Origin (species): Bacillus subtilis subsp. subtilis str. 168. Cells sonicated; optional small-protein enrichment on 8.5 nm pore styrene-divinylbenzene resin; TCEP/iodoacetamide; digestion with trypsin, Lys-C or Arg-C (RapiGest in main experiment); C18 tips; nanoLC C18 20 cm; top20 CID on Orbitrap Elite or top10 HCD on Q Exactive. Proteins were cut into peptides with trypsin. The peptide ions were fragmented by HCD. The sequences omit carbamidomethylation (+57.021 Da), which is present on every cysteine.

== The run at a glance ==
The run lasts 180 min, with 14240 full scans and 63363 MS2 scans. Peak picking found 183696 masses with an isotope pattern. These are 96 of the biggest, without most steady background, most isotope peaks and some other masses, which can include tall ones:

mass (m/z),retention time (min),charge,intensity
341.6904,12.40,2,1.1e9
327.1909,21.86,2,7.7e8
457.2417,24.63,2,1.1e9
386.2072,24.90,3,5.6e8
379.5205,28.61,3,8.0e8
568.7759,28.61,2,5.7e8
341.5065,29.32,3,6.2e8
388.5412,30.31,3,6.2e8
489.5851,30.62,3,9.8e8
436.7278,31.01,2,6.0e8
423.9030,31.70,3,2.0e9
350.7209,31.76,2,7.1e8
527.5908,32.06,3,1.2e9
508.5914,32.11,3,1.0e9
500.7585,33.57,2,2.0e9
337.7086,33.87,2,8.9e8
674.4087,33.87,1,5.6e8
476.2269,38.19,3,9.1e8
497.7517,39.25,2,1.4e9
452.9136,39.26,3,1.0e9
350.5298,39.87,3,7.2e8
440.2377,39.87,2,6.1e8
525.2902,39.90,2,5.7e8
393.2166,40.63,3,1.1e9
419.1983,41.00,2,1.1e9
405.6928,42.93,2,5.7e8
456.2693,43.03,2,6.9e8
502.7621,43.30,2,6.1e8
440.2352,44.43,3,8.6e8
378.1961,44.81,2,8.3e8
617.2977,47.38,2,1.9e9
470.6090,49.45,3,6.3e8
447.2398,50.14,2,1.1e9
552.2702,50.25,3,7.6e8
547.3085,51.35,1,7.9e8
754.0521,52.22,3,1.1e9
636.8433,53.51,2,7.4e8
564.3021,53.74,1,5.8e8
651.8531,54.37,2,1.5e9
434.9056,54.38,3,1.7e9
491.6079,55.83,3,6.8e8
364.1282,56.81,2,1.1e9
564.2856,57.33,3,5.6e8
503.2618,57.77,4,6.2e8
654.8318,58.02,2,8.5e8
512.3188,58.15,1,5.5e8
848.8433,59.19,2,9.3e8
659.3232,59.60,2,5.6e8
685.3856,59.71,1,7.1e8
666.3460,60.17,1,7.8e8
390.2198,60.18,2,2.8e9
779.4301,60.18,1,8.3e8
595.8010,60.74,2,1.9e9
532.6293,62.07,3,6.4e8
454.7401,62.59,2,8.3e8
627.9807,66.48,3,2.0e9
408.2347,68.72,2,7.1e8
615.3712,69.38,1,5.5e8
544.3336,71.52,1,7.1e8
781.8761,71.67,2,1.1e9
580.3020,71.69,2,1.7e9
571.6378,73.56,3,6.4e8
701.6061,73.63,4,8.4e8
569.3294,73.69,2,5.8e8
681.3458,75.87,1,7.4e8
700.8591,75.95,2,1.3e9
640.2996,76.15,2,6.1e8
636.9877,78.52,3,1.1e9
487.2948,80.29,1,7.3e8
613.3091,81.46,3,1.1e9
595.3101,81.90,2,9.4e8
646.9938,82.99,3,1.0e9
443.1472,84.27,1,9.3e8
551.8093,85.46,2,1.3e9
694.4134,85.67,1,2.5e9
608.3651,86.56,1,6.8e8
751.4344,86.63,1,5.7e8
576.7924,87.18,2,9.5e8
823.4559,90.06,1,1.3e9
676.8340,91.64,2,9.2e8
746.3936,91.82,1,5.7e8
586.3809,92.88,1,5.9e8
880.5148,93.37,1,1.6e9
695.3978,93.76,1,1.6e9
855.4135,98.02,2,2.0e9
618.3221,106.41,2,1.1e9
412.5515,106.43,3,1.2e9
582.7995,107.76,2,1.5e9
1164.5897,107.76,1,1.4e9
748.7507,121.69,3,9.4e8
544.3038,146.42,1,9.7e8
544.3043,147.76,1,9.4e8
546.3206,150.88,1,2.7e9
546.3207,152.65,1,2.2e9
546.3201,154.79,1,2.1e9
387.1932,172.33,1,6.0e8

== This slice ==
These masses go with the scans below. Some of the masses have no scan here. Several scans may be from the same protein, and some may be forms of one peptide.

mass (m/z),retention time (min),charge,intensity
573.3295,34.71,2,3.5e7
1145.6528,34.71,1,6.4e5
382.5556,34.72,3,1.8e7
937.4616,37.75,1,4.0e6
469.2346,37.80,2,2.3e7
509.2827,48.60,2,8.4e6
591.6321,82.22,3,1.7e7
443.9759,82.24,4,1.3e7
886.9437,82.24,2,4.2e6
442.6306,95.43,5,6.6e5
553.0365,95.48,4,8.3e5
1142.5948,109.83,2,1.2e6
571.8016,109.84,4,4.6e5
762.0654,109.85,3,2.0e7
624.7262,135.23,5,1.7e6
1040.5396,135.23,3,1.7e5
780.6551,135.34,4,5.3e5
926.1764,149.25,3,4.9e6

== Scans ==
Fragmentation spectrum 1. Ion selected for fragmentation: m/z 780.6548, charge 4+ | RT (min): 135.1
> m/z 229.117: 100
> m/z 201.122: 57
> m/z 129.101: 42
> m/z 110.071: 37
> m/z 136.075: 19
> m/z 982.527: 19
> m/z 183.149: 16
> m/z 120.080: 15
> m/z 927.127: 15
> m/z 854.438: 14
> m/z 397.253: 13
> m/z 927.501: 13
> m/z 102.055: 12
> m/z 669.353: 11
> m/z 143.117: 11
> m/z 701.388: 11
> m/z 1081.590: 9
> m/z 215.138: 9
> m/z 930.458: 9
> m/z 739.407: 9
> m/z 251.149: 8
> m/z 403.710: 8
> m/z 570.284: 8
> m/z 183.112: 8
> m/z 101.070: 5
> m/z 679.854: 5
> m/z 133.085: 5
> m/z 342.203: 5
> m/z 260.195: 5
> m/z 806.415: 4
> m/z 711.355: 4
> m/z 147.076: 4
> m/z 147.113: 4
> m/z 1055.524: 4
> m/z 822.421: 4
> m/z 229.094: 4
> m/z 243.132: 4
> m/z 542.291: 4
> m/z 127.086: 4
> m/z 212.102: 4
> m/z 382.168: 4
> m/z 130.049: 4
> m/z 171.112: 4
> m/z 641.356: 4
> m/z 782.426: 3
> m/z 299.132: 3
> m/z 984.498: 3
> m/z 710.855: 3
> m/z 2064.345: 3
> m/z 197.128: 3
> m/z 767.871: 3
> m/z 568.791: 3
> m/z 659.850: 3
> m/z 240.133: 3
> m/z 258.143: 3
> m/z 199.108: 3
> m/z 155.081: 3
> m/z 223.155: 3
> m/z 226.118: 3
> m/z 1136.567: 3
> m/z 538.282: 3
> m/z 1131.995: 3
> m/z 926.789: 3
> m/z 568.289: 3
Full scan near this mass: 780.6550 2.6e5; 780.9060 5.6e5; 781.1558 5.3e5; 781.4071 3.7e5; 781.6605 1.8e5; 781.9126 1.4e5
Possible sequences:
  VELPGGSTGLVHISEVADNYVKDINDHLK (very likely, 90%)
Source protein: Uncharacterized protein YabR (yabR, P37560)
Fragment ions:
> m/z 229.117: 100 (b2)
> m/z 201.122: 57 (a2)
> m/z 129.101: 42 (y1-H2O)
> m/z 110.071: 37 (imm H)
> m/z 136.075: 19 (imm Y)
> m/z 982.527: 19 (y8)
> m/z 183.149: 16 (unknown)
> m/z 120.080: 15 (unknown)
> m/z 927.127: 15 (unknown)
> m/z 854.438: 14 (y7)
> m/z 397.253: 13 (y3)
> m/z 927.501: 13 (unknown)
> m/z 102.055: 12 (imm E)
> m/z 669.353: 11 (unknown)
> m/z 143.117: 11 (int(GL-CO))
> m/z 701.388: 11 (unknown)
> m/z 1081.590: 9 (y9)
> m/z 215.138: 9 (int(EL-CO))
> m/z 930.458: 9 (y16++)
> m/z 739.407: 9 (y6)
> m/z 251.149: 8 (int(HI))
> m/z 403.710: 8 (unknown)
> m/z 570.284: 8 (unknown)
> m/z 183.112: 8 (unknown)
> m/z 101.070: 5 (unknown)
> m/z 679.854: 5 (y11++)
> m/z 133.085: 5 (unknown)
> m/z 342.203: 5 (b3)
> m/z 260.195: 5 (y2)
> m/z 806.415: 4 (unknown)
> m/z 711.355: 4 (unknown)
> m/z 147.076: 4 (unknown)
> m/z 147.113: 4 (y1)
> m/z 1055.524: 4 (y18++)
> m/z 822.421: 4 (y14++)
> m/z 229.094: 4 (unknown)
> m/z 243.132: 4 (int(EL))
> m/z 542.291: 4 (unknown)
> m/z 127.086: 4 (int(PG-CO))
> m/z 212.102: 4 (int(PGG))
> m/z 382.168: 4 (unknown)
> m/z 130.049: 4 (unknown)
> m/z 171.112: 4 (int(GL))
> m/z 641.356: 4 (unknown)
> m/z 782.426: 3 (unknown)
> m/z 299.132: 3 (int(PGGS))
> m/z 984.498: 3 (unknown)
> m/z 710.855: 3 (unknown)
> m/z 2064.345: 3 (unknown)
> m/z 197.128: 3 (unknown)
> m/z 767.871: 3 (unknown)
> m/z 568.791: 3 (unknown)
> m/z 659.850: 3 (unknown)
> m/z 240.133: 3 (unknown)
> m/z 258.143: 3 (unknown)
> m/z 199.108: 3 (unknown)
> m/z 155.081: 3 (int(PG))
> m/z 223.155: 3 (int(HI-CO))
> m/z 226.118: 3 (unknown)
> m/z 1136.567: 3 (unknown)
> m/z 538.282: 3 (unknown)
> m/z 1131.995: 3 (unknown)
> m/z 926.789: 3 (y26+++)
> m/z 568.289: 3 (unknown)

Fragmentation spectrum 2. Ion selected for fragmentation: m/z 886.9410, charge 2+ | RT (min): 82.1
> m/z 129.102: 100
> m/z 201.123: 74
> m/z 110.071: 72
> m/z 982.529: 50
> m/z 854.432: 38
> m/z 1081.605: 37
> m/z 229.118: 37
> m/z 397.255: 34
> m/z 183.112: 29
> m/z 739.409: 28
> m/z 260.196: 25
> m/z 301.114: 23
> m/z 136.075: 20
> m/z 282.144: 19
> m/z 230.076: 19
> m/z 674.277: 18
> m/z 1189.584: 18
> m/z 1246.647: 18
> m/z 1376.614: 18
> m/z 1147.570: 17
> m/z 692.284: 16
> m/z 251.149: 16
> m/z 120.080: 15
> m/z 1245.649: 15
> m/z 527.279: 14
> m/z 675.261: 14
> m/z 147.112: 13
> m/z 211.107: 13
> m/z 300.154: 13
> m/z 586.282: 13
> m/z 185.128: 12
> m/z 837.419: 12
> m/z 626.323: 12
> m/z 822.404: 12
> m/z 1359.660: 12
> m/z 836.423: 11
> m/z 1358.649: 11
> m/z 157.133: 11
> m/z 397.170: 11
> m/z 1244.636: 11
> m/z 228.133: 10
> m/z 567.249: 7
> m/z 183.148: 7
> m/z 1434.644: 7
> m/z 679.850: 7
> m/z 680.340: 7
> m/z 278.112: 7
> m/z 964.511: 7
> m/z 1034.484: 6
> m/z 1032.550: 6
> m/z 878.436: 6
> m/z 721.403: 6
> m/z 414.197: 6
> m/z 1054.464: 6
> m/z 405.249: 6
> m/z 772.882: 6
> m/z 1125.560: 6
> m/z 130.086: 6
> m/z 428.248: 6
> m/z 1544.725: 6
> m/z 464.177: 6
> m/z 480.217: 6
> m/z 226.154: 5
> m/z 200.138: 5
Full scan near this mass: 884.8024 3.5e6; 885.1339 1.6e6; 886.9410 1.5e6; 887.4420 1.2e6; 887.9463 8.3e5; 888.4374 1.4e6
Compared with scan 1, the neutral mass is about 1346.72 Da lighter. Recurring here: that scan's y1, y2, y3, y6, y7, y8, y9 and y11++.
Possible sequences:
  EVADNYVKDINDHLK (near certain, 99%)
Source protein: Uncharacterized protein YabR (yabR, P37560)
Fragment ions:
> m/z 129.102: 100 (y1-H2O)
> m/z 201.123: 74 (a2)
> m/z 110.071: 72 (imm H)
> m/z 982.529: 50 (y8)
> m/z 854.432: 38 (y7)
> m/z 1081.605: 37 (y9)
> m/z 229.118: 37 (b2)
> m/z 397.255: 34 (y3)
> m/z 183.112: 29 (unknown)
> m/z 739.409: 28 (y6)
> m/z 260.196: 25 (y2)
> m/z 301.114: 23 (int(ADN))
> m/z 136.075: 20 (imm Y)
> m/z 282.144: 19 (b3-H2O)
> m/z 230.076: 19 (int(DN))
> m/z 674.277: 18 (b6-H2O)
> m/z 1189.584: 18 (unknown)
> m/z 1246.647: 18 (unknown)
> m/z 1376.614: 18 (b12)
> m/z 1147.570: 17 (b10)
> m/z 692.284: 16 (b6)
> m/z 251.149: 16 (int(HL))
> m/z 120.080: 15 (unknown)
> m/z 1245.649: 15 (unknown)
> m/z 527.279: 14 (unknown)
> m/z 675.261: 14 (b6-NH3)
> m/z 147.112: 13 (y1)
> m/z 211.107: 13 (b2-H2O)
> m/z 300.154: 13 (b3)
> m/z 586.282: 13 (unknown)
> m/z 185.128: 12 (unknown)
> m/z 837.419: 12 (y7-NH3)
> m/z 626.323: 12 (y5)
> m/z 822.404: 12 (unknown)
> m/z 1359.660: 12 (unknown)
> m/z 836.423: 11 (y7-H2O)
> m/z 1358.649: 11 (unknown)
> m/z 157.133: 11 (unknown)
> m/z 397.170: 11 (b4-H2O)
> m/z 1244.636: 11 (unknown)
> m/z 228.133: 10 (int(IN))
> m/z 567.249: 7 (unknown)
> m/z 183.148: 7 (unknown)
> m/z 1434.644: 7 (unknown)
> m/z 679.850: 7 (y11++)
> m/z 680.340: 7 (unknown)
> m/z 278.112: 7 (int(NY))
> m/z 964.511: 7 (y8-H2O)
> m/z 1034.484: 6 (b9)
> m/z 1032.550: 6 (unknown)
> m/z 878.436: 6 (precursor-NH3++)
> m/z 721.403: 6 (y6-H2O)
> m/z 414.197: 6 (unknown)
> m/z 1054.464: 6 (unknown)
> m/z 405.249: 6 (unknown)
> m/z 772.882: 6 (y13++)
> m/z 1125.560: 6 (unknown)
> m/z 130.086: 6 (y1-NH3)
> m/z 428.248: 6 (unknown)
> m/z 1544.725: 6 (unknown)
> m/z 464.177: 6 (int(ADNY))
> m/z 480.217: 6 (int(INDH))
> m/z 226.154: 5 (unknown)
> m/z 200.138: 5 (int(IN-CO))

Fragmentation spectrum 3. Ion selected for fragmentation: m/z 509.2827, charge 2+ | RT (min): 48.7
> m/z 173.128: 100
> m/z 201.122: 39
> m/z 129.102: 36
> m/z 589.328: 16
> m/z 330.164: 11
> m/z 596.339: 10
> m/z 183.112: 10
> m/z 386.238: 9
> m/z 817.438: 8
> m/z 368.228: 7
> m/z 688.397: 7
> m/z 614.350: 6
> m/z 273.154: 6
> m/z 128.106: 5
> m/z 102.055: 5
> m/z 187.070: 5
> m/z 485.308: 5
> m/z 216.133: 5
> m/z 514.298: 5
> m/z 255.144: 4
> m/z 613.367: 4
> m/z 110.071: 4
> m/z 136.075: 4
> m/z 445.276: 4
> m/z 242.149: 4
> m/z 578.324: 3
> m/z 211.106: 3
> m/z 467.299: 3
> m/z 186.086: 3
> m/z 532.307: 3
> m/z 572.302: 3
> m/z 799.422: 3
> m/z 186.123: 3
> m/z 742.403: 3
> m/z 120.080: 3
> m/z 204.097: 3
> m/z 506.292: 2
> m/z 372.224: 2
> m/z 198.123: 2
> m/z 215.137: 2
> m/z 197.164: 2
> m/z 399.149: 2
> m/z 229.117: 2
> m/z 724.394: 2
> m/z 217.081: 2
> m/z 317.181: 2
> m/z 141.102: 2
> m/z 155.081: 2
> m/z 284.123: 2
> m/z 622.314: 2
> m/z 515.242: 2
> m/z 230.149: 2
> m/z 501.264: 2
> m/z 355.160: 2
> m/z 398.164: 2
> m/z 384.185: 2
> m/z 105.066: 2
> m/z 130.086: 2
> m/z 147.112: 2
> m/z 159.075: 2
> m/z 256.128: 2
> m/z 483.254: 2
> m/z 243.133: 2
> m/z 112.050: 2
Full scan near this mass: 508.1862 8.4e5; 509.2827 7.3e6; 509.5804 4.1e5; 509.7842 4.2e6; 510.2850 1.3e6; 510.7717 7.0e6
Possible sequences:
  SIEVGSKLQG (near certain, 99%)
Source protein: Uncharacterized protein YabR (yabR, P37560)
Fragment ions:
> m/z 173.128: 100 (a2)
> m/z 201.122: 39 (b2)
> m/z 129.102: 36 (unknown)
> m/z 589.328: 16 (y6)
> m/z 330.164: 11 (b3)
> m/z 596.339: 10 (unknown)
> m/z 183.112: 10 (b2-H2O)
> m/z 386.238: 9 (int(GSKL))
> m/z 817.438: 8 (y8)
> m/z 368.228: 7 (unknown)
> m/z 688.397: 7 (y7)
> m/z 614.350: 6 (unknown)
> m/z 273.154: 6 (int(GSK))
> m/z 128.106: 5 (unknown)
> m/z 102.055: 5 (imm E)
> m/z 187.070: 5 (y2-NH3)
> m/z 485.308: 5 (unknown)
> m/z 216.133: 5 (int(SK))
> m/z 514.298: 5 (y5-H2O)
> m/z 255.144: 4 (int(GSK-H2O))
> m/z 613.367: 4 (unknown)
> m/z 110.071: 4 (unknown)
> m/z 136.075: 4 (unknown)
> m/z 445.276: 4 (y4)
> m/z 242.149: 4 (int(LQ))
> m/z 578.324: 3 (unknown)
> m/z 211.106: 3 (int(EV-H2O))
> m/z 467.299: 3 (unknown)
> m/z 186.086: 3 (y2-H2O)
> m/z 532.307: 3 (y5)
> m/z 572.302: 3 (y6-NH3)
> m/z 799.422: 3 (y8-H2O)
> m/z 186.123: 3 (unknown)
> m/z 742.403: 3 (unknown)
> m/z 120.080: 3 (unknown)
> m/z 204.097: 3 (y2)
> m/z 506.292: 2 (unknown)
> m/z 372.224: 2 (int(VGSK))
> m/z 198.123: 2 (int(SK-H2O))
> m/z 215.137: 2 (int(IE-CO))
> m/z 197.164: 2 (unknown)
> m/z 399.149: 2 (unknown)
> m/z 229.117: 2 (int(EV))
> m/z 724.394: 2 (unknown)
> m/z 217.081: 2 (unknown)
> m/z 317.181: 2 (y3)
> m/z 141.102: 2 (unknown)
> m/z 155.081: 2 (unknown)
> m/z 284.123: 2 (unknown)
> m/z 622.314: 2 (unknown)
> m/z 515.242: 2 (unknown)
> m/z 230.149: 2 (unknown)
> m/z 501.264: 2 (unknown)
> m/z 355.160: 2 (unknown)
> m/z 398.164: 2 (unknown)
> m/z 384.185: 2 (unknown)
> m/z 105.066: 2 (unknown)
> m/z 130.086: 2 (unknown)
> m/z 147.112: 2 (unknown)
> m/z 159.075: 2 (unknown)
> m/z 256.128: 2 (unknown)
> m/z 483.254: 2 (unknown)
> m/z 243.133: 2 (int(IE))
> m/z 112.050: 2 (unknown)

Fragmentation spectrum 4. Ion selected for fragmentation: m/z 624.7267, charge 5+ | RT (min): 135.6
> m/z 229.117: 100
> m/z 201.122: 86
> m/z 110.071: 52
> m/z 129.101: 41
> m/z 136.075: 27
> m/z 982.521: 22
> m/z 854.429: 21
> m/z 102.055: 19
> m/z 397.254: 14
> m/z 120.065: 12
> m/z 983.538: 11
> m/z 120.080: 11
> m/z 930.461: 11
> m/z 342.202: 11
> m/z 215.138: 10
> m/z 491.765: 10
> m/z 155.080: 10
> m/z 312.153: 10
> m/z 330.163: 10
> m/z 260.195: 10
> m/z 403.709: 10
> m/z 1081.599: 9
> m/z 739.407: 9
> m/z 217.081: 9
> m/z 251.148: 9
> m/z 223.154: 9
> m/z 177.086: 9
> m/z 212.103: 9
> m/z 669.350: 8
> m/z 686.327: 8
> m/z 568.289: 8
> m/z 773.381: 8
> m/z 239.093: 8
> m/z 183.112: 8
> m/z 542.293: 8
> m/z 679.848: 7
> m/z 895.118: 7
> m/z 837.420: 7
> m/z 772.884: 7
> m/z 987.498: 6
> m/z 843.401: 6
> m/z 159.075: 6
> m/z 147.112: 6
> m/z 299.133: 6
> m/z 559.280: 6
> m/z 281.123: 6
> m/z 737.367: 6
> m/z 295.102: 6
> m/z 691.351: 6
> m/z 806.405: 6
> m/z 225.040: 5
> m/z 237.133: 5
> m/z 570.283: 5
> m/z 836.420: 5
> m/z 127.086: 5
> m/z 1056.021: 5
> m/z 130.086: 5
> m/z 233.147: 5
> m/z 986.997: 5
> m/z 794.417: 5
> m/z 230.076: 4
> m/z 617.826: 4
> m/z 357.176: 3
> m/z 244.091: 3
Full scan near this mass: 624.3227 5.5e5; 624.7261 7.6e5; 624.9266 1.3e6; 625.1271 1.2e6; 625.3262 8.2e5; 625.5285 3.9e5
The same neutral mass as scan 1, in a different charge state. The peaks in common include scan 1's y2, y3, y6, y7, y8, y9, y11++ and y16++.
Possible sequences:
  VELPGGSTGLVHISEVADNYVKDINDHLK (near certain, 99%)
Source protein: Uncharacterized protein YabR (yabR, P37560)
Fragment ions:
> m/z 229.117: 100 (b2)
> m/z 201.122: 86 (a2)
> m/z 110.071: 52 (imm H)
> m/z 129.101: 41 (y1-H2O)
> m/z 136.075: 27 (imm Y)
> m/z 982.521: 22 (y8)
> m/z 854.429: 21 (y7)
> m/z 102.055: 19 (imm E)
> m/z 397.254: 14 (y3)
> m/z 120.065: 12 (unknown)
> m/z 983.538: 11 (unknown)
> m/z 120.080: 11 (unknown)
> m/z 930.461: 11 (y16++)
> m/z 342.202: 11 (b3)
> m/z 215.138: 10 (unknown)
> m/z 491.765: 10 (y8++)
> m/z 155.080: 10 (int(PG))
> m/z 312.153: 10 (int(ISE-H2O))
> m/z 330.163: 10 (int(ISE))
> m/z 260.195: 10 (y2)
> m/z 403.709: 10 (unknown)
> m/z 1081.599: 9 (y9)
> m/z 739.407: 9 (y6)
> m/z 217.081: 9 (int(SE))
> m/z 251.148: 9 (int(HI))
> m/z 223.154: 9 (int(HI-CO))
> m/z 177.086: 9 (unknown)
> m/z 212.103: 9 (int(PGG))
> m/z 669.350: 8 (unknown)
> m/z 686.327: 8 (unknown)
> m/z 568.289: 8 (unknown)
> m/z 773.381: 8 (y13++ iso1)
> m/z 239.093: 8 (unknown)
> m/z 183.112: 8 (unknown)
> m/z 542.293: 8 (unknown)
> m/z 679.848: 7 (y11++)
> m/z 895.118: 7 (unknown)
> m/z 837.420: 7 (unknown)
> m/z 772.884: 7 (y13++)
> m/z 987.498: 6 (y17++ iso1)
> m/z 843.401: 6 (unknown)
> m/z 159.075: 6 (int(TG))
> m/z 147.112: 6 (y1)
> m/z 299.133: 6 (int(PGGS))
> m/z 559.280: 6 (unknown)
> m/z 281.123: 6 (unknown)
> m/z 737.367: 6 (y12++)
> m/z 295.102: 6 (unknown)
> m/z 691.351: 6 (unknown)
> m/z 806.405: 6 (unknown)
> m/z 225.040: 5 (unknown)
> m/z 237.133: 5 (int(VH))
> m/z 570.283: 5 (unknown)
> m/z 836.420: 5 (y7-H2O)
> m/z 127.086: 5 (int(PG-CO))
> m/z 1056.021: 5 (unknown)
> m/z 130.086: 5 (y1-NH3)
> m/z 233.147: 5 (unknown)
> m/z 986.997: 5 (y17++)
> m/z 794.417: 5 (unknown)
> m/z 230.076: 4 (int(DN))
> m/z 617.826: 4 (unknown)
> m/z 357.176: 3 (unknown)
> m/z 244.091: 3 (unknown)

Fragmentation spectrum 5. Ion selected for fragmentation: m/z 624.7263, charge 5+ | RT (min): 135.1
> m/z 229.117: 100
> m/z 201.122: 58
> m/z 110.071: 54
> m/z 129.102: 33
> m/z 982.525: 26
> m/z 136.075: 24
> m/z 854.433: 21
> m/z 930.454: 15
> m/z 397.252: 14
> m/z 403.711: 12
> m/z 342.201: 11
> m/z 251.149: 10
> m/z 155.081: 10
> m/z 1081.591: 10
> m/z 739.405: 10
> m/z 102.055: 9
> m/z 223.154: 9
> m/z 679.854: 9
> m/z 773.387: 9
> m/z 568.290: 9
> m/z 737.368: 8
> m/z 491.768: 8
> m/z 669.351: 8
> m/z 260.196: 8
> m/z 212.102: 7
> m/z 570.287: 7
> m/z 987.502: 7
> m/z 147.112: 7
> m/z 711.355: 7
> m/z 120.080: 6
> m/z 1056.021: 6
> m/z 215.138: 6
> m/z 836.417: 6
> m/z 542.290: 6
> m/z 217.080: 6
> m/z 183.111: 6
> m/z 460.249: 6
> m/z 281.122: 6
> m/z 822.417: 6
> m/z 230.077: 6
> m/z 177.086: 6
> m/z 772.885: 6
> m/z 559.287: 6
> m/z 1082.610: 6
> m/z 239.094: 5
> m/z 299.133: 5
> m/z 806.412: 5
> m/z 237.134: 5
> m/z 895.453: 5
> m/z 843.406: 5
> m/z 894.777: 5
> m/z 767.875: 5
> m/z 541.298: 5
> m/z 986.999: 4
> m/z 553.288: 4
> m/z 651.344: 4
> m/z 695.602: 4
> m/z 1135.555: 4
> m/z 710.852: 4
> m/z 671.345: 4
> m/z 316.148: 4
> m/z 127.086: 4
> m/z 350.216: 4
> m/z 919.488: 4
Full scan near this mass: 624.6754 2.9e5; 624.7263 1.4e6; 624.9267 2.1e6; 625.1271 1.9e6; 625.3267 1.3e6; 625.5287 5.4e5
The same precursor as scan 4. The peaks in common include that scan's y8, y8++, y9, y11++, y12++, y13++, y16++ and y17++.
Possible sequences:
  VELPGGSTGLVHISEVADNYVKDINDHLK (near certain, 99%)
Source protein: Uncharacterized protein YabR (yabR, P37560)
Fragment ions:
> m/z 229.117: 100 (b2)
> m/z 201.122: 58 (a2)
> m/z 110.071: 54 (imm H)
> m/z 129.102: 33 (y1-H2O)
> m/z 982.525: 26 (y8)
> m/z 136.075: 24 (imm Y)
> m/z 854.433: 21 (y7)
> m/z 930.454: 15 (y16++)
> m/z 397.252: 14 (y3)
> m/z 403.711: 12 (unknown)
> m/z 342.201: 11 (b3)
> m/z 251.149: 10 (int(HI))
> m/z 155.081: 10 (int(PG))
> m/z 1081.591: 10 (y9)
> m/z 739.405: 10 (y6)
> m/z 102.055: 9 (imm E)
> m/z 223.154: 9 (int(HI-CO))
> m/z 679.854: 9 (y11++)
> m/z 773.387: 9 (y13++ iso1)
> m/z 568.290: 9 (unknown)
> m/z 737.368: 8 (y12++)
> m/z 491.768: 8 (y8++)
> m/z 669.351: 8 (unknown)
> m/z 260.196: 8 (y2)
> m/z 212.102: 7 (int(PGG))
> m/z 570.287: 7 (unknown)
> m/z 987.502: 7 (y17++ iso1)
> m/z 147.112: 7 (y1)
> m/z 711.355: 7 (unknown)
> m/z 120.080: 6 (unknown)
> m/z 1056.021: 6 (unknown)
> m/z 215.138: 6 (unknown)
> m/z 836.417: 6 (y7-H2O)
> m/z 542.290: 6 (unknown)
> m/z 217.080: 6 (int(SE))
> m/z 183.111: 6 (unknown)
> m/z 460.249: 6 (unknown)
> m/z 281.122: 6 (unknown)
> m/z 822.417: 6 (y14++)
> m/z 230.077: 6 (int(DN))
> m/z 177.086: 6 (unknown)
> m/z 772.885: 6 (y13++)
> m/z 559.287: 6 (unknown)
> m/z 1082.610: 6 (unknown)
> m/z 239.094: 5 (unknown)
> m/z 299.133: 5 (int(PGGS))
> m/z 806.412: 5 (unknown)
> m/z 237.134: 5 (int(VH))
> m/z 895.453: 5 (unknown)
> m/z 843.406: 5 (unknown)
> m/z 894.777: 5 (unknown)
> m/z 767.875: 5 (unknown)
> m/z 541.298: 5 (y9++)
> m/z 986.999: 4 (y17++)
> m/z 553.288: 4 (unknown)
> m/z 651.344: 4 (unknown)
> m/z 695.602: 4 (unknown)
> m/z 1135.555: 4 (unknown)
> m/z 710.852: 4 (unknown)
> m/z 671.345: 4 (y11-NH3++)
> m/z 316.148: 4 (int(SEV))
> m/z 127.086: 4 (int(PG-CO))
> m/z 350.216: 4 (int(LVH))
> m/z 919.488: 4 (unknown)

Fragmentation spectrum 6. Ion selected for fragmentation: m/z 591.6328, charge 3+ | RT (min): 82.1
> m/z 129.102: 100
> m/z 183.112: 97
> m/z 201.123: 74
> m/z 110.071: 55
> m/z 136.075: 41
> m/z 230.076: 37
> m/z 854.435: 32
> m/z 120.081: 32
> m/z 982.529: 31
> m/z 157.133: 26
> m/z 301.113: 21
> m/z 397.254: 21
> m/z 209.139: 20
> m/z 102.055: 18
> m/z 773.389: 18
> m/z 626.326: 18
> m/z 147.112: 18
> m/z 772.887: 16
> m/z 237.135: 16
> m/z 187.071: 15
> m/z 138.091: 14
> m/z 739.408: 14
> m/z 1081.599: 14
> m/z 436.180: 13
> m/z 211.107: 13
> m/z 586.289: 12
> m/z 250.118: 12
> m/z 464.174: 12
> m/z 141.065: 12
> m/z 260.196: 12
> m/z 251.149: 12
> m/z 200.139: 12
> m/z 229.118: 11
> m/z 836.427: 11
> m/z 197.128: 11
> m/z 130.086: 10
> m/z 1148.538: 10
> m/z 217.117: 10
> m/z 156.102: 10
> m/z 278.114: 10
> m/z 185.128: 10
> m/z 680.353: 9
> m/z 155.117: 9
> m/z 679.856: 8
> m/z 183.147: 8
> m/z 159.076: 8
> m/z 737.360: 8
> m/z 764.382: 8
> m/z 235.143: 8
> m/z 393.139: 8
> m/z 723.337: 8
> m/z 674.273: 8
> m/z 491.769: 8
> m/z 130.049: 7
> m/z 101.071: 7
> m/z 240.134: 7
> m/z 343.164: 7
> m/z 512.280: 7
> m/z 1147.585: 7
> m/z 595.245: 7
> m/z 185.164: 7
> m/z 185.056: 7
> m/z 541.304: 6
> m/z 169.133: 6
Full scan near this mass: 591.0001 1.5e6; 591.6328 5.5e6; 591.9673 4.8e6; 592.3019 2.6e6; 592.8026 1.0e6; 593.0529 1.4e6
Same neutral mass as scan 2, in a different charge state and at about the same time. Recurring here: that scan's y3, y5, y6, y7, y8, y9, y11++ and y13++.
Possible sequences:
  EVADNYVKDINDHLK (near certain, 99%)
Source protein: Uncharacterized protein YabR (yabR, P37560)
Fragment ions:
> m/z 129.102: 100 (y1-H2O)
> m/z 183.112: 97 (unknown)
> m/z 201.123: 74 (a2)
> m/z 110.071: 55 (imm H)
> m/z 136.075: 41 (imm Y)
> m/z 230.076: 37 (int(DN))
> m/z 854.435: 32 (y7)
> m/z 120.081: 32 (unknown)
> m/z 982.529: 31 (y8)
> m/z 157.133: 26 (unknown)
> m/z 301.113: 21 (int(ADN))
> m/z 397.254: 21 (y3)
> m/z 209.139: 20 (unknown)
> m/z 102.055: 18 (a1)
> m/z 773.389: 18 (y13++ iso1)
> m/z 626.326: 18 (y5)
> m/z 147.112: 18 (y1)
> m/z 772.887: 16 (y13++)
> m/z 237.135: 16 (unknown)
> m/z 187.071: 15 (int(AD))
> m/z 138.091: 14 (unknown)
> m/z 739.408: 14 (y6)
> m/z 1081.599: 14 (y9)
> m/z 436.180: 13 (unknown)
> m/z 211.107: 13 (b2-H2O)
> m/z 586.289: 12 (unknown)
> m/z 250.118: 12 (int(NY-CO))
> m/z 464.174: 12 (int(ADNY))
> m/z 141.065: 12 (unknown)
> m/z 260.196: 12 (y2)
> m/z 251.149: 12 (int(HL))
> m/z 200.139: 12 (unknown)
> m/z 229.118: 11 (b2)
> m/z 836.427: 11 (y7-H2O)
> m/z 197.128: 11 (unknown)
> m/z 130.086: 10 (y1-NH3)
> m/z 1148.538: 10 (unknown)
> m/z 217.117: 10 (unknown)
> m/z 156.102: 10 (unknown)
> m/z 278.114: 10 (int(NY))
> m/z 185.128: 10 (unknown)
> m/z 680.353: 9 (y11++ iso1)
> m/z 155.117: 9 (unknown)
> m/z 679.856: 8 (y11++)
> m/z 183.147: 8 (unknown)
> m/z 159.076: 8 (int(AD-CO))
> m/z 737.360: 8 (unknown)
> m/z 764.382: 8 (unknown)
> m/z 235.143: 8 (unknown)
> m/z 393.139: 8 (int(DNY))
> m/z 723.337: 8 (unknown)
> m/z 674.273: 8 (b6-H2O)
> m/z 491.769: 8 (y8++)
> m/z 130.049: 7 (unknown)
> m/z 101.071: 7 (unknown)
> m/z 240.134: 7 (unknown)
> m/z 343.164: 7 (unknown)
> m/z 512.280: 7 (y4)
> m/z 1147.585: 7 (unknown)
> m/z 595.245: 7 (unknown)
> m/z 185.164: 7 (unknown)
> m/z 185.056: 7 (unknown)
> m/z 541.304: 6 (y9++)
> m/z 169.133: 6 (unknown)

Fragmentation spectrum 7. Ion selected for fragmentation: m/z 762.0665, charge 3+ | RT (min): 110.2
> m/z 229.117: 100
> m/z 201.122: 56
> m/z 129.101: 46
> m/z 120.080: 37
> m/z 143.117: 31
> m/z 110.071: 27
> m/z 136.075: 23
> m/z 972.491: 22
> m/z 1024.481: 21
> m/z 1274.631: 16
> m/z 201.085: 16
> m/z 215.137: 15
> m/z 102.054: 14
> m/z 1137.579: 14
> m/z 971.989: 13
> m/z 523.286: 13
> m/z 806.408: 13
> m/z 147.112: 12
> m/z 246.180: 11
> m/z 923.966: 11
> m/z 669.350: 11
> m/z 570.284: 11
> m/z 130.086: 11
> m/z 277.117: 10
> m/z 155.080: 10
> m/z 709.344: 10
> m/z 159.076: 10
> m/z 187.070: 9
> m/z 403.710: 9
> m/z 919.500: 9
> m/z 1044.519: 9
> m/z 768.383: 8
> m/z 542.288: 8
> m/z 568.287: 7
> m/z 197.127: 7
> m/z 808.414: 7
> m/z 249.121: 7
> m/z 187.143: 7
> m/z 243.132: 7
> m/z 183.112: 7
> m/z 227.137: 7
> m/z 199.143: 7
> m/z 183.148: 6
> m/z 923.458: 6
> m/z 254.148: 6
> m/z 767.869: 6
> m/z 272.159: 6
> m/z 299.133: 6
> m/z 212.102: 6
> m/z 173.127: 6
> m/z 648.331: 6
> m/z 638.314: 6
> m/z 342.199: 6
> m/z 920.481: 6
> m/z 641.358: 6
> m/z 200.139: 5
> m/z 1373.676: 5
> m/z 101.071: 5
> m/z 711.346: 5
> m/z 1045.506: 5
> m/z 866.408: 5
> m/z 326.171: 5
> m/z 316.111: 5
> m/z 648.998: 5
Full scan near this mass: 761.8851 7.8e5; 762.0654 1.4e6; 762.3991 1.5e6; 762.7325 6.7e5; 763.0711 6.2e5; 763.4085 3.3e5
Against scan 1, this peptide measures about 835.41 Da lighter. Shared peaks include scan 1's b2, b3 and y1. Moved by the same mass, divided by the ion's charge: scan 1's y9 to 246.180 (y2 here), y26+++ to 648.331 (y19+++ here).
Possible sequences:
  VELPGGSTGLVHISEVADNYVK (near certain, 99%)
Source protein: Uncharacterized protein YabR (yabR, P37560)
Fragment ions:
> m/z 229.117: 100 (b2)
> m/z 201.122: 56 (a2)
> m/z 129.101: 46 (y1-H2O)
> m/z 120.080: 37 (unknown)
> m/z 143.117: 31 (unknown)
> m/z 110.071: 27 (imm H)
> m/z 136.075: 23 (imm Y)
> m/z 972.491: 22 (y19++ iso1)
> m/z 1024.481: 21 (y9)
> m/z 1274.631: 16 (y11)
> m/z 201.085: 16 (unknown)
> m/z 215.137: 15 (int(EL-CO))
> m/z 102.054: 14 (imm E)
> m/z 1137.579: 14 (y10)
> m/z 971.989: 13 (y19++)
> m/z 523.286: 13 (y4)
> m/z 806.408: 13 (unknown)
> m/z 147.112: 12 (y1)
> m/z 246.180: 11 (y2)
> m/z 923.966: 11 (y18++ iso1)
> m/z 669.350: 11 (unknown)
> m/z 570.284: 11 (unknown)
> m/z 130.086: 11 (y1-NH3)
> m/z 277.117: 10 (unknown)
> m/z 155.080: 10 (int(PG))
> m/z 709.344: 10 (y6)
> m/z 159.076: 10 (int(TG))
> m/z 187.070: 9 (int(AD))
> m/z 403.710: 9 (unknown)
> m/z 919.500: 9 (unknown)
> m/z 1044.519: 9 (unknown)
> m/z 768.383: 8 (unknown)
> m/z 542.288: 8 (unknown)
> m/z 568.287: 7 (unknown)
> m/z 197.127: 7 (unknown)
> m/z 808.414: 7 (y7)
> m/z 249.121: 7 (unknown)
> m/z 187.143: 7 (unknown)
> m/z 243.132: 7 (int(EL))
> m/z 183.112: 7 (unknown)
> m/z 227.137: 7 (unknown)
> m/z 199.143: 7 (unknown)
> m/z 183.148: 6 (unknown)
> m/z 923.458: 6 (y18++)
> m/z 254.148: 6 (int(TGL-H2O))
> m/z 767.869: 6 (unknown)
> m/z 272.159: 6 (int(TGL))
> m/z 299.133: 6 (int(PGGS))
> m/z 212.102: 6 (int(PGG))
> m/z 173.127: 6 (unknown)
> m/z 648.331: 6 (y19+++)
> m/z 638.314: 6 (y5)
> m/z 342.199: 6 (b3)
> m/z 920.481: 6 (unknown)
> m/z 641.358: 6 (unknown)
> m/z 200.139: 5 (unknown)
> m/z 1373.676: 5 (y12)
> m/z 101.071: 5 (unknown)
> m/z 711.346: 5 (unknown)
> m/z 1045.506: 5 (unknown)
> m/z 866.408: 5 (unknown)
> m/z 326.171: 5 (unknown)
> m/z 316.111: 5 (unknown)
> m/z 648.998: 5 (unknown)

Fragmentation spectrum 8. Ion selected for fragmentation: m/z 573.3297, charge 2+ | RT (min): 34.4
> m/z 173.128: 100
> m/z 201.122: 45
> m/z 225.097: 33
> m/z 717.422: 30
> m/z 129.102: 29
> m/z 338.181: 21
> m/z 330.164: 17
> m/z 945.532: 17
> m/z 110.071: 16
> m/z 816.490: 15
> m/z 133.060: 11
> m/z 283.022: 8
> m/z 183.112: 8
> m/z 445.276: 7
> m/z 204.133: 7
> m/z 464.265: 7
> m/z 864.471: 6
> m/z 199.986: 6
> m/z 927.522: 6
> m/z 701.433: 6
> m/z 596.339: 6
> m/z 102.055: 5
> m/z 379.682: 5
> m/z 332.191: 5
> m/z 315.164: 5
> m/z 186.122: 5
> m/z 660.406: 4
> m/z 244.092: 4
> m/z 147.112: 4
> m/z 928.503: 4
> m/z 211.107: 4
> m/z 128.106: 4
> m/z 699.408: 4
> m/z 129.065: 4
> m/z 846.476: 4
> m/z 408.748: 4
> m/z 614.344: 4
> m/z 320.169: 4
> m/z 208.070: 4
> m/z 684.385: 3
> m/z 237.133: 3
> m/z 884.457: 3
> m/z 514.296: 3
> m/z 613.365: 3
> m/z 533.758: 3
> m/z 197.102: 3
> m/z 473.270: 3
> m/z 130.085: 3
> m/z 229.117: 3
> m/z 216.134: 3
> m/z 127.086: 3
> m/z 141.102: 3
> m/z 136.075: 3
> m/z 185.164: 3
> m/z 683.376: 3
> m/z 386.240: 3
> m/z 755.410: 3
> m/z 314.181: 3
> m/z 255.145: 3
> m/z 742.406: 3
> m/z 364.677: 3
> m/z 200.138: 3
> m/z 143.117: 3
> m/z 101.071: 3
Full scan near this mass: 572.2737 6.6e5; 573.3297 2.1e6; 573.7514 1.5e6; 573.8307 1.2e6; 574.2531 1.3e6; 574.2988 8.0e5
Compared with scan 3, the neutral mass is about 128.09 Da heavier. The peaks in common include scan 3's b2 and b3. Moved by the same mass: scan 3's y2 to 332.191 (y3 here), y3 to 445.276 (y4 here), y5 to 660.406 (y6 here), y6 to 717.422 (y7 here), y7 to 816.490 (y8 here).
Possible sequences:
  SIEVGSKLQGK (near certain, 99%)
Source protein: Uncharacterized protein YabR (yabR, P37560)
Fragment ions:
> m/z 173.128: 100 (a2)
> m/z 201.122: 45 (b2)
> m/z 225.097: 33 (unknown)
> m/z 717.422: 30 (y7)
> m/z 129.102: 29 (y1-H2O)
> m/z 338.181: 21 (unknown)
> m/z 330.164: 17 (b3)
> m/z 945.532: 17 (y9)
> m/z 110.071: 16 (unknown)
> m/z 816.490: 15 (y8)
> m/z 133.060: 11 (unknown)
> m/z 283.022: 8 (unknown)
> m/z 183.112: 8 (b2-H2O)
> m/z 445.276: 7 (y4)
> m/z 204.133: 7 (y2)
> m/z 464.265: 7 (y9-H2O++)
> m/z 864.471: 6 (unknown)
> m/z 199.986: 6 (unknown)
> m/z 927.522: 6 (y9-H2O)
> m/z 701.433: 6 (unknown)
> m/z 596.339: 6 (unknown)
> m/z 102.055: 5 (imm E)
> m/z 379.682: 5 (unknown)
> m/z 332.191: 5 (y3)
> m/z 315.164: 5 (y3-NH3)
> m/z 186.122: 5 (y2-H2O)
> m/z 660.406: 4 (y6)
> m/z 244.092: 4 (unknown)
> m/z 147.112: 4 (y1)
> m/z 928.503: 4 (y9-NH3)
> m/z 211.107: 4 (int(EV-H2O))
> m/z 128.106: 4 (unknown)
> m/z 699.408: 4 (y7-H2O)
> m/z 129.065: 4 (unknown)
> m/z 846.476: 4 (unknown)
> m/z 408.748: 4 (y8++)
> m/z 614.344: 4 (unknown)
> m/z 320.169: 4 (unknown)
> m/z 208.070: 4 (unknown)
> m/z 684.385: 3 (unknown)
> m/z 237.133: 3 (unknown)
> m/z 884.457: 3 (unknown)
> m/z 514.296: 3 (unknown)
> m/z 613.365: 3 (unknown)
> m/z 533.758: 3 (unknown)
> m/z 197.102: 3 (unknown)
> m/z 473.270: 3 (y9++)
> m/z 130.085: 3 (y1-NH3)
> m/z 229.117: 3 (int(EV))
> m/z 216.134: 3 (int(SK))
> m/z 127.086: 3 (unknown)
> m/z 141.102: 3 (unknown)
> m/z 136.075: 3 (unknown)
> m/z 185.164: 3 (unknown)
> m/z 683.376: 3 (b7-H2O)
> m/z 386.240: 3 (int(GSKL))
> m/z 755.410: 3 (unknown)
> m/z 314.181: 3 (y3-H2O)
> m/z 255.145: 3 (unknown)
> m/z 742.406: 3 (unknown)
> m/z 364.677: 3 (unknown)
> m/z 200.138: 3 (unknown)
> m/z 143.117: 3 (unknown)
> m/z 101.071: 3 (imm Q)

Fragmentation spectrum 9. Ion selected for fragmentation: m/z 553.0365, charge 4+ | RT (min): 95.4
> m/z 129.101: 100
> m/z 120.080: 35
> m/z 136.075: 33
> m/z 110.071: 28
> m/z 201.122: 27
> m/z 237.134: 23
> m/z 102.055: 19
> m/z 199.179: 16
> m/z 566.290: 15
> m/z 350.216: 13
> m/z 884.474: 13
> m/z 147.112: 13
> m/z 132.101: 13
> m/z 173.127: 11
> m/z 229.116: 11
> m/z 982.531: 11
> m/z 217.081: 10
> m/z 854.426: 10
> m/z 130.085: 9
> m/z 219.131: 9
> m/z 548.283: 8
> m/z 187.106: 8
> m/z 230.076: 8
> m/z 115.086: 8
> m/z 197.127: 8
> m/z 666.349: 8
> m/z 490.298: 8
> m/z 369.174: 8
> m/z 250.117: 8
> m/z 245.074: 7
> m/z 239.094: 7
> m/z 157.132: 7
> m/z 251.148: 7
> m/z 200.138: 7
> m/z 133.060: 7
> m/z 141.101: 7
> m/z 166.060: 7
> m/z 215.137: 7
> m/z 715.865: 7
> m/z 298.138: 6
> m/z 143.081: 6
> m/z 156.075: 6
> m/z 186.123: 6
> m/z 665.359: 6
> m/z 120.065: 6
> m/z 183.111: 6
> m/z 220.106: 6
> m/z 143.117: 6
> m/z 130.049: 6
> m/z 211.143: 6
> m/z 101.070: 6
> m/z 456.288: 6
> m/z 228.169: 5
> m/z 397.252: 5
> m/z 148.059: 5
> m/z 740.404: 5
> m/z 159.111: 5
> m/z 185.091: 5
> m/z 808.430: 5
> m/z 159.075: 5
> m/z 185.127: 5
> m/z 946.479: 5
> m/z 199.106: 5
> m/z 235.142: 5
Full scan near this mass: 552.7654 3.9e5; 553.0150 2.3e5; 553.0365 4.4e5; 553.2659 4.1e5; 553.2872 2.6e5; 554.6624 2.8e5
Against scan 6, the neutral mass is about 436.24 Da heavier. The peaks in common include scan 6's y1, y3, y7 and y8. Shifted by that mass: that scan's b2 to 665.359 (b6 here).
Possible sequences:
  VHISEVADNYVKDINDHLK (near certain, 99%)
Source protein: Uncharacterized protein YabR (yabR, P37560)
Fragment ions:
> m/z 129.101: 100 (y1-H2O)
> m/z 120.080: 35 (unknown)
> m/z 136.075: 33 (imm Y)
> m/z 110.071: 28 (imm H)
> m/z 201.122: 27 (unknown)
> m/z 237.134: 23 (b2)
> m/z 102.055: 19 (imm E)
> m/z 199.179: 16 (unknown)
> m/z 566.290: 15 (b5)
> m/z 350.216: 13 (b3)
> m/z 884.474: 13 (unknown)
> m/z 147.112: 13 (y1)
> m/z 132.101: 13 (unknown)
> m/z 173.127: 11 (unknown)
> m/z 229.116: 11 (unknown)
> m/z 982.531: 11 (y8)
> m/z 217.081: 10 (unknown)
> m/z 854.426: 10 (y7)
> m/z 130.085: 9 (y1-NH3)
> m/z 219.131: 9 (b4++)
> m/z 548.283: 8 (b5-H2O)
> m/z 187.106: 8 (unknown)
> m/z 230.076: 8 (unknown)
> m/z 115.086: 8 (unknown)
> m/z 197.127: 8 (unknown)
> m/z 666.349: 8 (unknown)
> m/z 490.298: 8 (unknown)
> m/z 369.174: 8 (unknown)
> m/z 250.117: 8 (unknown)
> m/z 245.074: 7 (unknown)
> m/z 239.094: 7 (unknown)
> m/z 157.132: 7 (unknown)
> m/z 251.148: 7 (unknown)
> m/z 200.138: 7 (unknown)
> m/z 133.060: 7 (unknown)
> m/z 141.101: 7 (unknown)
> m/z 166.060: 7 (unknown)
> m/z 215.137: 7 (unknown)
> m/z 715.865: 7 (unknown)
> m/z 298.138: 6 (unknown)
> m/z 143.081: 6 (unknown)
> m/z 156.075: 6 (unknown)
> m/z 186.123: 6 (unknown)
> m/z 665.359: 6 (b6)
> m/z 120.065: 6 (unknown)
> m/z 183.111: 6 (unknown)
> m/z 220.106: 6 (unknown)
> m/z 143.117: 6 (unknown)
> m/z 130.049: 6 (unknown)
> m/z 211.143: 6 (unknown)
> m/z 101.070: 6 (unknown)
> m/z 456.288: 6 (unknown)
> m/z 228.169: 5 (unknown)
> m/z 397.252: 5 (y3)
> m/z 148.059: 5 (unknown)
> m/z 740.404: 5 (unknown)
> m/z 159.111: 5 (unknown)
> m/z 185.091: 5 (unknown)
> m/z 808.430: 5 (unknown)
> m/z 159.075: 5 (unknown)
> m/z 185.127: 5 (unknown)
> m/z 946.479: 5 (unknown)
> m/z 199.106: 5 (unknown)
> m/z 235.142: 5 (unknown)

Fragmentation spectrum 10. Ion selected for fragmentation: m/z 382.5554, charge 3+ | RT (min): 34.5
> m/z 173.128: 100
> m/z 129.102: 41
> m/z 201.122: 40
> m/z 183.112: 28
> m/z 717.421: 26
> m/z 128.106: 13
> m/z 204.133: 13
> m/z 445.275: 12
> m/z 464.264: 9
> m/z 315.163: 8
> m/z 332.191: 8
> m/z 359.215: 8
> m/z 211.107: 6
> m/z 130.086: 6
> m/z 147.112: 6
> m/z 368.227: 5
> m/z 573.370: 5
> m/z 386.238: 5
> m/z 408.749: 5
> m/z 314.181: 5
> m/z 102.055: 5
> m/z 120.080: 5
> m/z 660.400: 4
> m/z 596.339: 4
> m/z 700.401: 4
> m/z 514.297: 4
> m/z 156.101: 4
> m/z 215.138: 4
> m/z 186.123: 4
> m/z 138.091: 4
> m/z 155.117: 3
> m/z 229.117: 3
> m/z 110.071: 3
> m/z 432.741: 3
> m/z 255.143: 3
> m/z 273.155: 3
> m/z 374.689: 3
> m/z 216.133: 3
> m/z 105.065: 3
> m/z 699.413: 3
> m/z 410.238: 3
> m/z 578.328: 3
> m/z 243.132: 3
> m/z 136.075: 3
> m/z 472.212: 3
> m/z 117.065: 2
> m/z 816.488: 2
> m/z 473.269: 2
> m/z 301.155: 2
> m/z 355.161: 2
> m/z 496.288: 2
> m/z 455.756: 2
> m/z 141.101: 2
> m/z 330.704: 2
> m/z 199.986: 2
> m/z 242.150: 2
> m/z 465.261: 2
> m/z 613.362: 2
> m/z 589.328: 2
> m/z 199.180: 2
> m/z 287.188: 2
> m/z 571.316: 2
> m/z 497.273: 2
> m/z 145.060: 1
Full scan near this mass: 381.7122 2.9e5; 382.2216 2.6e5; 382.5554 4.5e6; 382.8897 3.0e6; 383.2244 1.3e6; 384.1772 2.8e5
The same neutral mass as scan 8, in a different charge state and at about the same time. Shared peaks include scan 8's y2, y3, y4, y6, y7, y8, y8++ and y9++.
Possible sequences:
  SIEVGSKLQGK (near certain, 99%)
Source protein: Uncharacterized protein YabR (yabR, P37560)
Fragment ions:
> m/z 173.128: 100 (a2)
> m/z 129.102: 41 (y1-H2O)
> m/z 201.122: 40 (b2)
> m/z 183.112: 28 (b2-H2O)
> m/z 717.421: 26 (y7)
> m/z 128.106: 13 (unknown)
> m/z 204.133: 13 (y2)
> m/z 445.275: 12 (y4)
> m/z 464.264: 9 (y9-H2O++)
> m/z 315.163: 8 (y3-NH3)
> m/z 332.191: 8 (y3)
> m/z 359.215: 8 (y7++)
> m/z 211.107: 6 (int(EV-H2O))
> m/z 130.086: 6 (y1-NH3)
> m/z 147.112: 6 (y1)
> m/z 368.227: 5 (unknown)
> m/z 573.370: 5 (y5)
> m/z 386.238: 5 (int(GSKL))
> m/z 408.749: 5 (y8++)
> m/z 314.181: 5 (y3-H2O)
> m/z 102.055: 5 (imm E)
> m/z 120.080: 5 (unknown)
> m/z 660.400: 4 (y6)
> m/z 596.339: 4 (unknown)
> m/z 700.401: 4 (y7-NH3)
> m/z 514.297: 4 (unknown)
> m/z 156.101: 4 (unknown)
> m/z 215.138: 4 (int(IE-CO))
> m/z 186.123: 4 (y2-H2O)
> m/z 138.091: 4 (unknown)
> m/z 155.117: 3 (unknown)
> m/z 229.117: 3 (int(EV))
> m/z 110.071: 3 (unknown)
> m/z 432.741: 3 (unknown)
> m/z 255.143: 3 (int(GSK-H2O))
> m/z 273.155: 3 (int(GSK))
> m/z 374.689: 3 (unknown)
> m/z 216.133: 3 (int(SK))
> m/z 105.065: 3 (unknown)
> m/z 699.413: 3 (y7-H2O)
> m/z 410.238: 3 (unknown)
> m/z 578.328: 3 (unknown)
> m/z 243.132: 3 (int(IE))
> m/z 136.075: 3 (unknown)
> m/z 472.212: 3 (unknown)
> m/z 117.065: 2 (int(GS-CO))
> m/z 816.488: 2 (y8)
> m/z 473.269: 2 (y9++)
> m/z 301.155: 2 (unknown)
> m/z 355.161: 2 (unknown)
> m/z 496.288: 2 (unknown)
> m/z 455.756: 2 (unknown)
> m/z 141.101: 2 (unknown)
> m/z 330.704: 2 (y6++)
> m/z 199.986: 2 (unknown)
> m/z 242.150: 2 (int(LQ))
> m/z 465.261: 2 (unknown)
> m/z 613.362: 2 (unknown)
> m/z 589.328: 2 (unknown)
> m/z 199.180: 2 (unknown)
> m/z 287.188: 2 (y5++)
> m/z 571.316: 2 (unknown)
> m/z 497.273: 2 (unknown)
> m/z 145.060: 1 (int(GS))

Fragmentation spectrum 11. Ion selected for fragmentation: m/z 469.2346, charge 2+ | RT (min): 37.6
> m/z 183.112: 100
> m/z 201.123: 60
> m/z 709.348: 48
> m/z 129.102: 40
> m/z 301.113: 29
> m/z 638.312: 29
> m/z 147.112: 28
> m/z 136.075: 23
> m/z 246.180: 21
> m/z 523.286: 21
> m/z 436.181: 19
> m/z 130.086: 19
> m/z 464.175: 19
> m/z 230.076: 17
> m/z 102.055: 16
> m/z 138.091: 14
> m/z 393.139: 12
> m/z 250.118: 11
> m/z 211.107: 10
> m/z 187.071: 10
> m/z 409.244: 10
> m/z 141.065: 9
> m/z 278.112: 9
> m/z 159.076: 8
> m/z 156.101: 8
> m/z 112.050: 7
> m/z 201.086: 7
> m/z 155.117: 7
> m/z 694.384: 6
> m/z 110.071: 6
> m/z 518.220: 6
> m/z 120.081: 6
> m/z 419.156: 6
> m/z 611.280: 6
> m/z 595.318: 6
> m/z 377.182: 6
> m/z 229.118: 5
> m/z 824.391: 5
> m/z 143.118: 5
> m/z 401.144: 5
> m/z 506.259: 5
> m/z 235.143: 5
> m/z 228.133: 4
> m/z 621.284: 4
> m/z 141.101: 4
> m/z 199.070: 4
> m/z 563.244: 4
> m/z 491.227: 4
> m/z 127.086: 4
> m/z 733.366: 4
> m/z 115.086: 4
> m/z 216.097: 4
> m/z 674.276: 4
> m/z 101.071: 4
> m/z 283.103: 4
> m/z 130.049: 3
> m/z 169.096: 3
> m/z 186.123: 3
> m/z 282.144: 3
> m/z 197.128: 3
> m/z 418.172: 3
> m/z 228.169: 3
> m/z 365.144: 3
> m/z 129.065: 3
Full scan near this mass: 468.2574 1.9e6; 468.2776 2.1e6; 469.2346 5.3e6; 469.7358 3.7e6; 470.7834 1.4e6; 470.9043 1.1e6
Relative to scan 6, the neutral mass is about 835.42 Da lighter. The peaks in common include that scan's b2 and y1. Shifted by that mass: that scan's y9 to 246.180 (y2 here).
Possible sequences:
  EVADNYVK (near certain, 99%)
Source protein: Uncharacterized protein YabR (yabR, P37560)
Fragment ions:
> m/z 183.112: 100 (unknown)
> m/z 201.123: 60 (a2)
> m/z 709.348: 48 (y6)
> m/z 129.102: 40 (y1-H2O)
> m/z 301.113: 29 (int(ADN))
> m/z 638.312: 29 (y5)
> m/z 147.112: 28 (y1)
> m/z 136.075: 23 (imm Y)
> m/z 246.180: 21 (y2)
> m/z 523.286: 21 (y4)
> m/z 436.181: 19 (unknown)
> m/z 130.086: 19 (y1-NH3)
> m/z 464.175: 19 (int(ADNY))
> m/z 230.076: 17 (unknown)
> m/z 102.055: 16 (a1)
> m/z 138.091: 14 (unknown)
> m/z 393.139: 12 (int(DNY))
> m/z 250.118: 11 (unknown)
> m/z 211.107: 10 (b2-H2O)
> m/z 187.071: 10 (unknown)
> m/z 409.244: 10 (y3)
> m/z 141.065: 9 (unknown)
> m/z 278.112: 9 (unknown)
> m/z 159.076: 8 (unknown)
> m/z 156.101: 8 (unknown)
> m/z 112.050: 7 (unknown)
> m/z 201.086: 7 (unknown)
> m/z 155.117: 7 (unknown)
> m/z 694.384: 6 (unknown)
> m/z 110.071: 6 (unknown)
> m/z 518.220: 6 (unknown)
> m/z 120.081: 6 (unknown)
> m/z 419.156: 6 (unknown)
> m/z 611.280: 6 (unknown)
> m/z 595.318: 6 (unknown)
> m/z 377.182: 6 (int(NYV))
> m/z 229.118: 5 (b2)
> m/z 824.391: 5 (unknown)
> m/z 143.118: 5 (unknown)
> m/z 401.144: 5 (unknown)
> m/z 506.259: 5 (y4-NH3)
> m/z 235.143: 5 (unknown)
> m/z 228.133: 4 (unknown)
> m/z 621.284: 4 (y5-NH3)
> m/z 141.101: 4 (unknown)
> m/z 199.070: 4 (unknown)
> m/z 563.244: 4 (unknown)
> m/z 491.227: 4 (unknown)
> m/z 127.086: 4 (unknown)
> m/z 733.366: 4 (unknown)
> m/z 115.086: 4 (unknown)
> m/z 216.097: 4 (unknown)
> m/z 674.276: 4 (b6-H2O)
> m/z 101.071: 4 (unknown)
> m/z 283.103: 4 (unknown)
> m/z 130.049: 3 (unknown)
> m/z 169.096: 3 (unknown)
> m/z 186.123: 3 (unknown)
> m/z 282.144: 3 (b3-H2O)
> m/z 197.128: 3 (unknown)
> m/z 418.172: 3 (unknown)
> m/z 228.169: 3 (y2-H2O)
> m/z 365.144: 3 (unknown)
> m/z 129.065: 3 (unknown)

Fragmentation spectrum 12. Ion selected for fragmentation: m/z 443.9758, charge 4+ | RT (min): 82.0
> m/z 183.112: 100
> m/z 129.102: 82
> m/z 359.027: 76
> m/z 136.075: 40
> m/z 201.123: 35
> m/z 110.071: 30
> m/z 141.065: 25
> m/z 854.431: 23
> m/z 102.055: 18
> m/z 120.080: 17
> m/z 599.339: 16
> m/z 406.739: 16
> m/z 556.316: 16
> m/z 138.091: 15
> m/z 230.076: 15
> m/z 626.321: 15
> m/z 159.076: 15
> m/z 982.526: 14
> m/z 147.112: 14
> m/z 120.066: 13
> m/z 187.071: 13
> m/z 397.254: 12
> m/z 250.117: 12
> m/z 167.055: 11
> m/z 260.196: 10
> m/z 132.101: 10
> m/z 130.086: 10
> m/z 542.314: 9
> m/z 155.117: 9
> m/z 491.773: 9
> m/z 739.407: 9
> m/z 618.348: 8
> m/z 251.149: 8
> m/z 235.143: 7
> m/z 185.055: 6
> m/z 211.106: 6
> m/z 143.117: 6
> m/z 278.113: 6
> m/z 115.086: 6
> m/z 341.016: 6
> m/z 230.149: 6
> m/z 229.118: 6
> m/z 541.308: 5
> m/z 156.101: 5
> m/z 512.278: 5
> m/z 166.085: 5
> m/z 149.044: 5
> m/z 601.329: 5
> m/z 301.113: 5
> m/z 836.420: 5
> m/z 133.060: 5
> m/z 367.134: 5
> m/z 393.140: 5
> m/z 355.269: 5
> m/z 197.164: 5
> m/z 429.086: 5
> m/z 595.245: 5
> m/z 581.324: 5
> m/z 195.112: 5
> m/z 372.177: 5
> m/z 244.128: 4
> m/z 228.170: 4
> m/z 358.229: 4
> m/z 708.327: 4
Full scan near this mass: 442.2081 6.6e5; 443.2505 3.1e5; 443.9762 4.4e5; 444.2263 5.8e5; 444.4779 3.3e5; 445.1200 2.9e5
The same neutral mass as scan 6, in a different charge state and at about the same time. The peaks in common include that scan's y3, y4, y5, y6, y7, y8, y8++ and y9++.
Possible sequences:
  EVADNYVKDINDHLK (near certain, 99%)
Source protein: Uncharacterized protein YabR (yabR, P37560)
Fragment ions:
> m/z 183.112: 100 (unknown)
> m/z 129.102: 82 (y1-H2O)
> m/z 359.027: 76 (unknown)
> m/z 136.075: 40 (imm Y)
> m/z 201.123: 35 (a2)
> m/z 110.071: 30 (imm H)
> m/z 141.065: 25 (unknown)
> m/z 854.431: 23 (y7)
> m/z 102.055: 18 (a1)
> m/z 120.080: 17 (unknown)
> m/z 599.339: 16 (unknown)
> m/z 406.739: 16 (unknown)
> m/z 556.316: 16 (unknown)
> m/z 138.091: 15 (unknown)
> m/z 230.076: 15 (unknown)
> m/z 626.321: 15 (y5)
> m/z 159.076: 15 (unknown)
> m/z 982.526: 14 (y8)
> m/z 147.112: 14 (y1)
> m/z 120.066: 13 (unknown)
> m/z 187.071: 13 (unknown)
> m/z 397.254: 12 (y3)
> m/z 250.117: 12 (unknown)
> m/z 167.055: 11 (unknown)
> m/z 260.196: 10 (y2)
> m/z 132.101: 10 (unknown)
> m/z 130.086: 10 (y1-NH3)
> m/z 542.314: 9 (unknown)
> m/z 155.117: 9 (unknown)
> m/z 491.773: 9 (y8++)
> m/z 739.407: 9 (y6)
> m/z 618.348: 8 (unknown)
> m/z 251.149: 8 (unknown)
> m/z 235.143: 7 (unknown)
> m/z 185.055: 6 (unknown)
> m/z 211.106: 6 (b2-H2O)
> m/z 143.117: 6 (unknown)
> m/z 278.113: 6 (unknown)
> m/z 115.086: 6 (unknown)
> m/z 341.016: 6 (unknown)
> m/z 230.149: 6 (unknown)
> m/z 229.118: 6 (b2)
> m/z 541.308: 5 (y9++)
> m/z 156.101: 5 (unknown)
> m/z 512.278: 5 (y4)
> m/z 166.085: 5 (unknown)
> m/z 149.044: 5 (unknown)
> m/z 601.329: 5 (unknown)
> m/z 301.113: 5 (int(ADN))
> m/z 836.420: 5 (y7-H2O)
> m/z 133.060: 5 (unknown)
> m/z 367.134: 5 (int(NDH))
> m/z 393.140: 5 (int(DNY))
> m/z 355.269: 5 (unknown)
> m/z 197.164: 5 (unknown)
> m/z 429.086: 5 (unknown)
> m/z 595.245: 5 (unknown)
> m/z 581.324: 5 (unknown)
> m/z 195.112: 5 (unknown)
> m/z 372.177: 5 (unknown)
> m/z 244.128: 4 (unknown)
> m/z 228.170: 4 (unknown)
> m/z 358.229: 4 (unknown)
> m/z 708.327: 4 (unknown)

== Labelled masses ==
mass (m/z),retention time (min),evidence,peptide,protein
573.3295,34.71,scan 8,SIEVGSKLQGK,yabR
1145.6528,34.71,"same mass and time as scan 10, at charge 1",SIEVGSKLQGK,yabR
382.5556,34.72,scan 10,SIEVGSKLQGK,yabR
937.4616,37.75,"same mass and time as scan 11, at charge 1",EVADNYVK,yabR
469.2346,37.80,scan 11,EVADNYVK,yabR
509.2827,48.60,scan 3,SIEVGSKLQG,yabR
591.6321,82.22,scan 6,EVADNYVKDINDHLK,yabR
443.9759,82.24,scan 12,EVADNYVKDINDHLK,yabR
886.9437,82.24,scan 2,EVADNYVKDINDHLK,yabR
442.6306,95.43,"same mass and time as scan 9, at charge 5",VHISEVADNYVKDINDHLK,yabR
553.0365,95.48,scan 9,VHISEVADNYVKDINDHLK,yabR
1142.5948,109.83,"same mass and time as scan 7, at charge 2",VELPGGSTGLVHISEVADNYVK,yabR
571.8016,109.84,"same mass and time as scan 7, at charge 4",VELPGGSTGLVHISEVADNYVK,yabR
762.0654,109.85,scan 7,VELPGGSTGLVHISEVADNYVK,yabR
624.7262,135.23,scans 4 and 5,VELPGGSTGLVHISEVADNYVKDINDHLK,yabR
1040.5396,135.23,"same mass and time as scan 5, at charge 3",VELPGGSTGLVHISEVADNYVKDINDHLK,yabR
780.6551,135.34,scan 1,VELPGGSTGLVHISEVADNYVKDINDHLK,yabR
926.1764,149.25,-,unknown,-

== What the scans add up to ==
- Scans 1, 2, 3, 4, 5, 6, 7, 8, 9, 10, 11 and 12: 7 peptides of Uncharacterized protein YabR (yabR, P37560). These scans cover residues 2-12 and 23-51 of its 128 residues.